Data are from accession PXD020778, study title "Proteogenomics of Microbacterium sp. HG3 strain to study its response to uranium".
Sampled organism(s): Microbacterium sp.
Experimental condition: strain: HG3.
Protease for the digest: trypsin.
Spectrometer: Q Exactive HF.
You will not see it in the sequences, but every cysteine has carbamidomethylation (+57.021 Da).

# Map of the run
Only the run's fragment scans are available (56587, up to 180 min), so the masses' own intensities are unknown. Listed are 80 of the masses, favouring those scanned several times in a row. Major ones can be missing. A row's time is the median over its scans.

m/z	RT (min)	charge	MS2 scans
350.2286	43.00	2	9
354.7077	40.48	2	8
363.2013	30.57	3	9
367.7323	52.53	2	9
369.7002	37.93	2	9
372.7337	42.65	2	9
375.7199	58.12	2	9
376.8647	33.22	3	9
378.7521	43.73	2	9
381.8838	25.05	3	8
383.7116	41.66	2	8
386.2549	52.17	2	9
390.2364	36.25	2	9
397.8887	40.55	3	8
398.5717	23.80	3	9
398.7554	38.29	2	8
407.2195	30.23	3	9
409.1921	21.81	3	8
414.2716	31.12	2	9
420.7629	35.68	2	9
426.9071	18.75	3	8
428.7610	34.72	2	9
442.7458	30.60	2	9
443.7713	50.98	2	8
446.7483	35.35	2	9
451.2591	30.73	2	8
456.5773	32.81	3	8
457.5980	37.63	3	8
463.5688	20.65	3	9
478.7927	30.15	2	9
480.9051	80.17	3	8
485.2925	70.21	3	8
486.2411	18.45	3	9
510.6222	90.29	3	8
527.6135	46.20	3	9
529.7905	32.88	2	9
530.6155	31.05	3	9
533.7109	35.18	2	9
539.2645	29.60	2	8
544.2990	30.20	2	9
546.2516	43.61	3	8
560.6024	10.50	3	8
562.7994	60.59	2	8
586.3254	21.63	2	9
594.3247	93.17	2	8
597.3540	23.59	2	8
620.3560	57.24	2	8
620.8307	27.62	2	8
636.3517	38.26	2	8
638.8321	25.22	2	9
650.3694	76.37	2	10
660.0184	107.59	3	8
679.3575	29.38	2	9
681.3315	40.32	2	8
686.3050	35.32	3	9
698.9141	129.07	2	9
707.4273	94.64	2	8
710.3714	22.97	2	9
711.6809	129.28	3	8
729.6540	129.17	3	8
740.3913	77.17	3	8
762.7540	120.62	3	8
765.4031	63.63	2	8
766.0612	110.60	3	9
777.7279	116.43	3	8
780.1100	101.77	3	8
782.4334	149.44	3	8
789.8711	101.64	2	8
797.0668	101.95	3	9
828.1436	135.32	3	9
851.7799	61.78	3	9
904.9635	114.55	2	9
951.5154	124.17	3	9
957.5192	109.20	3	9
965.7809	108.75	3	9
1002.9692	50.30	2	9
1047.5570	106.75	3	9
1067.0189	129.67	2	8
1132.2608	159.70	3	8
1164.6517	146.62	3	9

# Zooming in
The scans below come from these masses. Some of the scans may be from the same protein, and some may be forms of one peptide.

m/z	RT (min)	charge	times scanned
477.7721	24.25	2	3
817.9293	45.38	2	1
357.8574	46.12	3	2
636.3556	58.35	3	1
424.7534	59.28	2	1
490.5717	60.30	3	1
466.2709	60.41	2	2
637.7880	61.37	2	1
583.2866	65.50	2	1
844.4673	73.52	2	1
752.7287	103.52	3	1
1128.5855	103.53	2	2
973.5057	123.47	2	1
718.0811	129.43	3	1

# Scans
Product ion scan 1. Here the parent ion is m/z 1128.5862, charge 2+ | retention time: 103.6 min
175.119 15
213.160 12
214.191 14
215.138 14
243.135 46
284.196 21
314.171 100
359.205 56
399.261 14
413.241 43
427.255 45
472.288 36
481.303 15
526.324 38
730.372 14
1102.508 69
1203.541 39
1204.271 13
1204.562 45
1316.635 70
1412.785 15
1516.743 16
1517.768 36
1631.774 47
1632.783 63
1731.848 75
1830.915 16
Best candidate: LEALVVDSILTGEADEELPSR
ID confidence: 99%
Runners-up: none
Peak annotations: 175.119 y1 | 213.160 int(LV) | 215.138 a2 | 243.135 b2 | 284.196 int(ALV) | 314.171 b3 | 359.205 y3 | 399.261 a4 | 413.241 int(EALV) | 427.255 b4 | 472.288 y4 | 526.324 b5 | 730.372 y6 | 1102.508 y10 | 1203.541 y11 | 1316.635 y12 | 1516.743 y14 | 1631.774 y15 | 1632.783 y15 13C

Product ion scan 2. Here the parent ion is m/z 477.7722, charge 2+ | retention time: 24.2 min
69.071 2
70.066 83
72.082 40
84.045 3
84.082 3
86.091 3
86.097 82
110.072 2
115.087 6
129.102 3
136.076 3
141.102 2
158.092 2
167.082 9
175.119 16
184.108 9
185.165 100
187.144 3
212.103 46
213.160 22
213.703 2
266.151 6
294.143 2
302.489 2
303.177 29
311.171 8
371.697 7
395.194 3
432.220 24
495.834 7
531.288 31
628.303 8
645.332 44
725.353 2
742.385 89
Best candidate: VIPNVEGAR
ID confidence: 99%
Runners-up: none
Peak annotations: 70.066 immonium P | 72.082 immonium V | 84.045 immonium E-H2O | 86.097 immonium L/I | 158.092 y1-NH3 | 175.119 y1 | 184.108 int(PN-CO) | 185.165 a2 | 212.103 int(PN) | 213.160 b2 | 266.151 y5^2 | 303.177 y3 | 311.171 int(PNV) | 371.697 y7^2 | 432.220 y4 | 531.288 y5 | 628.303 y6-NH3 | 645.332 y6 | 725.353 y7-NH3 | 742.385 y7

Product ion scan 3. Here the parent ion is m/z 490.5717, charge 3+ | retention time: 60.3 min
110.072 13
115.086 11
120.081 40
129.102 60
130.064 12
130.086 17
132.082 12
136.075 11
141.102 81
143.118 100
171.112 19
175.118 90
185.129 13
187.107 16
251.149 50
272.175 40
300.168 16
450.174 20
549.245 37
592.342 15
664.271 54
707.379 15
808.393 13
Best candidate: IHLDIDVDVCDR
ID confidence: 99%
Runners-up: none
Peak annotations: 110.072 immonium H | 175.118 y1 | 251.149 b2 | 450.174 y3 | 549.245 y4 | 592.342 b5 | 664.271 y5 | 707.379 b6

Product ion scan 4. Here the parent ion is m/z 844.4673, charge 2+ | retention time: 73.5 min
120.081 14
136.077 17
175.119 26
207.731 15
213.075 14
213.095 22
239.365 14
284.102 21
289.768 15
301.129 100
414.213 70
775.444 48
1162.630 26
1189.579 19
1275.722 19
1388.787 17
Best candidate: YHLLATVDPVQLYR
ID confidence: 90%
Runners-up: none
Peak annotations: 136.077 immonium Y | 175.119 y1 | 301.129 b2 | 414.213 b3 | 775.444 y6

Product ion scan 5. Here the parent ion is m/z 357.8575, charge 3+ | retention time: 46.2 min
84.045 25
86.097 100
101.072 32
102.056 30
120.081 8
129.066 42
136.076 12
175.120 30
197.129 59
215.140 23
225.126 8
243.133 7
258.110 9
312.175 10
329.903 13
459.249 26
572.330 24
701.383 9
Best candidate: ELGAELFHR
ID confidence: 99%
Runners-up: none
Peak annotations: 84.045 immonium E-H2O | 86.097 immonium L/I | 101.072 int(GA-CO) | 102.056 a1 | 120.081 immonium F | 129.066 int(GA) | 175.120 y1 | 215.140 a2 | 225.126 b2-H2O | 243.133 b2 | 258.110 int(GAE) | 312.175 y2 | 459.249 y3 | 572.330 y4 | 701.383 y5

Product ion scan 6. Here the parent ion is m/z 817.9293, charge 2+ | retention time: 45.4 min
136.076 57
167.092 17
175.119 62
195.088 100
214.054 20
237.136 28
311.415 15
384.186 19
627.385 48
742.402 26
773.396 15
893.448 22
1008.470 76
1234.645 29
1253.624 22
Best candidate: GAPRPVEADDLLPER
ID confidence: 90%
Runners-up: none
Peak annotations: 175.119 y1 | 384.186 y3-NH3 | 627.385 y5 | 742.402 y6 | 893.448 b9 | 1008.470 b10 | 1234.645 b12 | 1253.624 y11

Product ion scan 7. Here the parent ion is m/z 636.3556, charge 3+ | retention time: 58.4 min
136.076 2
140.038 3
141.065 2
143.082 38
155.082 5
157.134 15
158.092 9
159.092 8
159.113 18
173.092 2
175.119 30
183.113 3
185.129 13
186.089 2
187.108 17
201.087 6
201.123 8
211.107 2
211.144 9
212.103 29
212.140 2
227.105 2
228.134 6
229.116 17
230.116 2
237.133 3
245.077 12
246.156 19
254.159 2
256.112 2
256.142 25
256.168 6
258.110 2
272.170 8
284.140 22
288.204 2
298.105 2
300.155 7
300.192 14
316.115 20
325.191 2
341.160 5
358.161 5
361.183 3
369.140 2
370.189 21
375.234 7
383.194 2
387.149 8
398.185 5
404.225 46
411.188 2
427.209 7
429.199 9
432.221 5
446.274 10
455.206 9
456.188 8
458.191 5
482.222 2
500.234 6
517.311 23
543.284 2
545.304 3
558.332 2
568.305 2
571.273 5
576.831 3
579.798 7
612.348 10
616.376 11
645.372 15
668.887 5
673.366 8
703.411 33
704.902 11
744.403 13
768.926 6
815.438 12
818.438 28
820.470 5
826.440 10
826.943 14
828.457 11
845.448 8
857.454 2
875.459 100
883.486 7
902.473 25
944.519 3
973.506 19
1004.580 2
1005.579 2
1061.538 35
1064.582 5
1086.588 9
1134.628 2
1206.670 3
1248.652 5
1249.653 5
Best candidate: AALDEAIAAPRPVLDASAR
ID confidence: 90%
Runners-up: none
Peak annotations: 143.082 b2 | 158.092 y1-NH3 | 175.119 y1 | 212.103 int(ASA-H2O) | 230.116 int(ASA) | 246.156 y2 | 256.168 b3 | 298.105 int(DEA-H2O) | 300.155 int(ALD) | 316.115 int(DEA) | 358.161 int(LDE) | 404.225 y4 | 429.199 int(ALDE) | 482.222 b5-H2O | 500.234 b5 | 571.273 b6 | 576.831 y11^2 | 612.348 y12^2 | 668.887 y13^2 | 768.926 y15^2 | 826.440 b9 | 828.457 y8 | 1064.582 y10-NH3 | 1134.628 y11-H2O | 1206.670 y12-NH3
Further peaks fit a co-eluting peptide: SVLASAAQLADAR (2+, m/z 636.85): 187.108 b2 | 300.192 b3 | 361.183 y3 | 432.221 y4 | 545.304 y5 | 673.366 y6 | 744.403 y7 | 815.438 y8 | 902.473 y9 | 973.506 y10 | 1086.588 y11

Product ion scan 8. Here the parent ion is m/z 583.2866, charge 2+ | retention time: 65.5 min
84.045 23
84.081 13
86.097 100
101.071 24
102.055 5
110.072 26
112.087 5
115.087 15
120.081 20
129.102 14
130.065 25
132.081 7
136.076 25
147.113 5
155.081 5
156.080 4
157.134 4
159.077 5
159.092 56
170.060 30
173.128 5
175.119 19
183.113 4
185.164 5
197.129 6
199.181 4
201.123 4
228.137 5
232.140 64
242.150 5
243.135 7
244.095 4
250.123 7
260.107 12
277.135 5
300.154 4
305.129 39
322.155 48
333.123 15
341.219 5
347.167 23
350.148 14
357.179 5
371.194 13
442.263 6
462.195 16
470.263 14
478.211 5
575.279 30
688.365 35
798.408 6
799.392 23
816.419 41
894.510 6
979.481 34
Best candidate: WYQLLDDGR
ID confidence: 99%
Runners-up: none
Peak annotations: 84.045 immonium Q-NH3 | 86.097 immonium L/I | 101.071 immonium Q | 112.087 immonium R-NH3 | 136.076 immonium Y | 159.092 immonium W | 175.119 y1 | 232.140 y2 | 242.150 int(QL) | 322.155 a2 | 347.167 y3 | 350.148 b2 | 462.195 y4 | 470.263 int(QLLD) | 478.211 b3 | 575.279 y5 | 688.365 y6 | 798.408 y7-H2O | 799.392 y7-NH3 | 816.419 y7 | 979.481 y8

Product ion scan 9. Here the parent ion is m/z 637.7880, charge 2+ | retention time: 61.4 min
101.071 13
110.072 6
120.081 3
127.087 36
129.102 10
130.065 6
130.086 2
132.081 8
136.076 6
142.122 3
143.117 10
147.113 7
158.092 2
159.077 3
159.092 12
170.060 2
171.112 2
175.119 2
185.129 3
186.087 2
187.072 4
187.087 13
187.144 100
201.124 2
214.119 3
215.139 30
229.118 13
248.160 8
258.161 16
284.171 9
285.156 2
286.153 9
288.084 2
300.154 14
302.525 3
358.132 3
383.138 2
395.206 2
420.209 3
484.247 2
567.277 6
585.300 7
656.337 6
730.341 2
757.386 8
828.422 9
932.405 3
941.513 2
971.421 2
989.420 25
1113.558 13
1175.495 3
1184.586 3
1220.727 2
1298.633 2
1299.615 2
Best candidate: VWGSDYFGDTK
ID confidence: 99%
Runners-up: none
Peak annotations: 120.081 immonium F | 129.102 y1-H2O | 130.086 y1-NH3 | 136.076 immonium Y | 147.113 y1 | 159.092 immonium W | 248.160 y2 | 258.161 a2 | 286.153 b2 | 420.209 y4 | 567.277 y5 | 730.341 y6 | 932.405 y8 | 989.420 y9 | 1175.495 y10
Further peaks fit a co-eluting peptide: TIIDAVNAGDLATATAEHK (3+, m/z 637.66): 215.139 b2 | 284.171 y2 | 484.247 y4 | 585.300 y5 | 656.337 y6 | 757.386 y7 | 828.422 y8 | 1113.558 y11 | 1184.586 y12 | 1298.633 y13

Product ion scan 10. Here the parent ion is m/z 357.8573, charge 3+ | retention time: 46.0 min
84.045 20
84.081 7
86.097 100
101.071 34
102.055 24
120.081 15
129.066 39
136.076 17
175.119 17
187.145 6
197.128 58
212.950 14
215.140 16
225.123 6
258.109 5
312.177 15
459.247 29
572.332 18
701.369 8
Same precursor as scan 5 and at about the same time. Recurring here: that scan's y1, y2, y3, y4 and y5.
Best candidate: ELGAELFHR
ID confidence: 99%
Runners-up: none
Peak annotations: 84.045 immonium E-H2O | 86.097 immonium L/I | 101.071 int(GA-CO) | 102.055 a1 | 120.081 immonium F | 129.066 int(GA) | 175.119 y1 | 215.140 a2 | 225.123 b2-H2O | 258.109 int(GAE) | 312.177 y2 | 459.247 y3 | 572.332 y4 | 701.369 y5

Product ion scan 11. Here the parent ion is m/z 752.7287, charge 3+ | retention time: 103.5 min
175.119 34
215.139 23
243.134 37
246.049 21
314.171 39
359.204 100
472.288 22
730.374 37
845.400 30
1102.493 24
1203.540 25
Same neutral mass as scan 1, at another charge and at about the same time. Recurring here: scan 1's b2, b3, y1, y3, y4, y6, y10 and y11.
Best candidate: LEALVVDSILTGEADEELPSR
ID confidence: 90%
Runners-up: none
Peak annotations: 175.119 y1 | 215.139 a2 | 243.134 b2 | 314.171 b3 | 359.204 y3 | 472.288 y4 | 730.374 y6 | 845.400 y7 | 1102.493 y10 | 1203.540 y11

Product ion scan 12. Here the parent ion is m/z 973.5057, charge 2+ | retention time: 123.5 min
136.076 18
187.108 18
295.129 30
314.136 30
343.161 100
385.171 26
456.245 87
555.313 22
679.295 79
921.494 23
Best candidate: DVQLVQTGVITLPDTAFE
ID confidence: 90%
Runners-up: none
Peak annotations: 187.108 a2 | 295.129 y2 | 314.136 int(PDT) | 343.161 b3 | 385.171 int(PDTA) | 456.245 b4 | 555.313 b5 | 679.295 y6

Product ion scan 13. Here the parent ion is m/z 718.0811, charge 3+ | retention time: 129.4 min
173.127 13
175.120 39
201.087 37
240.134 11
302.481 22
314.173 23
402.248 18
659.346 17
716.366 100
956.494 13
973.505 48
Best candidate: EALILQTALILGSIGAADQVR
ID confidence: 90%
Runners-up: none
Peak annotations: 175.120 y1 | 201.087 b2 | 314.173 b3 | 402.248 y3 | 659.346 y6 | 716.366 y7 | 956.494 y10-NH3 | 973.505 y10

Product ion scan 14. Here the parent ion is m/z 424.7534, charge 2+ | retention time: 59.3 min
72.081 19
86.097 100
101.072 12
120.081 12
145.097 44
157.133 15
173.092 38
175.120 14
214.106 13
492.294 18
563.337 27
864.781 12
Best candidate: TALAGFLR
ID confidence: 99%
Runners-up: none
Peak annotations: 86.097 immonium L/I | 120.081 immonium F | 145.097 a2 | 173.092 b2 | 175.120 y1 | 492.294 y4 | 563.337 y5

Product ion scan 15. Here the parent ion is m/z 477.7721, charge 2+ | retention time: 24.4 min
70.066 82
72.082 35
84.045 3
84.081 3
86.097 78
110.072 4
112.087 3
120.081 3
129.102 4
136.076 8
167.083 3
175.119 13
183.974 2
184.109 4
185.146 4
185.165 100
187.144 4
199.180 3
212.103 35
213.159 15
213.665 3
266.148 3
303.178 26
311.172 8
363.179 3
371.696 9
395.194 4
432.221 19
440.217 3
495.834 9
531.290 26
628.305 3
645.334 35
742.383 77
The same precursor as scan 2 and at about the same time. Shared peaks include scan 2's y1, y3, y4, y5, y5^2, y6, y7 and y7^2.
Best candidate: VIPNVEGAR
ID confidence: 99%
Runners-up: none
Peak annotations: 70.066 immonium P | 72.082 immonium V | 84.045 immonium E-H2O | 86.097 immonium L/I | 112.087 immonium R-NH3 | 175.119 y1 | 184.109 int(PN-CO) | 185.165 a2 | 212.103 int(PN) | 213.159 b2 | 266.148 y5^2 | 303.178 y3 | 311.172 int(PNV) | 363.179 y7-NH3^2 | 371.696 y7^2 | 432.221 y4 | 440.217 int(PNVE) | 531.290 y5 | 628.305 y6-NH3 | 645.334 y6 | 742.383 y7

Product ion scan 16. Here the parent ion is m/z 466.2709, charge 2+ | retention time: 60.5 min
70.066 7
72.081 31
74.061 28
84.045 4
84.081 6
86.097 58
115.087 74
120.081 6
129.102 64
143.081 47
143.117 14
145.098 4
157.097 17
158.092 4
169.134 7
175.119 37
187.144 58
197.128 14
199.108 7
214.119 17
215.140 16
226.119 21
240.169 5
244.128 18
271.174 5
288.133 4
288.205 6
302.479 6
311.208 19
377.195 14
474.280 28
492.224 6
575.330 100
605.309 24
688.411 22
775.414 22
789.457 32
Best candidate: AATLTWLR
ID confidence: 99%
Runners-up: none
Peak annotations: 74.061 immonium T | 86.097 immonium L/I | 115.087 a2 | 143.081 b2 | 158.092 y1-NH3 | 175.119 y1 | 187.144 int(TL-CO) | 197.128 int(TL-H2O) | 215.140 int(TL) | 226.119 b3-H2O | 244.128 b3 | 271.174 y2-NH3 | 288.133 int(TW) | 288.205 y2 | 474.280 y3 | 575.330 y4 | 688.411 y5 | 789.457 y6
Further peaks fit a co-eluting peptide: GVGLLDMAR (2+, m/z 466.25): 157.097 b2 | 214.119 b3 | 377.195 y3 | 492.224 y4 | 605.309 y5 | 775.414 y7

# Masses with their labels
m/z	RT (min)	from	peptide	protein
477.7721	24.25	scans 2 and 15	VIPNVEGAR	-
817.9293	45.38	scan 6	GAPRPVEADDLLPER	Helix-turn-helix domain-containing protein (A0AAJ6ARS0)
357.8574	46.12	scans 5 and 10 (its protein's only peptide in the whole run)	ELGAELFHR	LysR family transcriptional regulator (A0A4Y4BCC3) (rests on one peptide)
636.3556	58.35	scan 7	AALDEAIAAPRPVLDASAR	-
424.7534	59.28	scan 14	TALAGFLR	-
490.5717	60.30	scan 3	IHLDIDVDVCDR	Agmatinase family protein (A0ACD4B433)
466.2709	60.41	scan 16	AATLTWLR	Helix-turn-helix domain-containing protein (A0AAJ6ARS0)
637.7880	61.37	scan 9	VWGSDYFGDTK	Response regulator transcription factor (A0ACD4B3B3)
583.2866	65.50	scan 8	WYQLLDDGR	-
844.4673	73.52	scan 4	YHLLATVDPVQLYR	Membrane fusion protein biotin-lipoyl like domain-containing protein (A0AAJ5V940)
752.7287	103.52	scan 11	LEALVVDSILTGEADEELPSR	Helix-turn-helix domain-containing protein (A0AAJ6ARS0)
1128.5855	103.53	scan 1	LEALVVDSILTGEADEELPSR	Helix-turn-helix domain-containing protein (A0AAJ6ARS0)
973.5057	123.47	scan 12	DVQLVQTGVITLPDTAFE	-
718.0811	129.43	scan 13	EALILQTALILGSIGAADQVR	Helix-turn-helix domain-containing protein (A0AAJ6ARS0)

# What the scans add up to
- Scans 1, 6, 11, 13 and 16: 4 peptides of Helix-turn-helix domain-containing protein (PWF71_07525, A0AAJ6ARS0, Microbacterium maritypicum). These scans cover residues 4-11, 143-163, 279-293 and 368-388 of its 398 residues.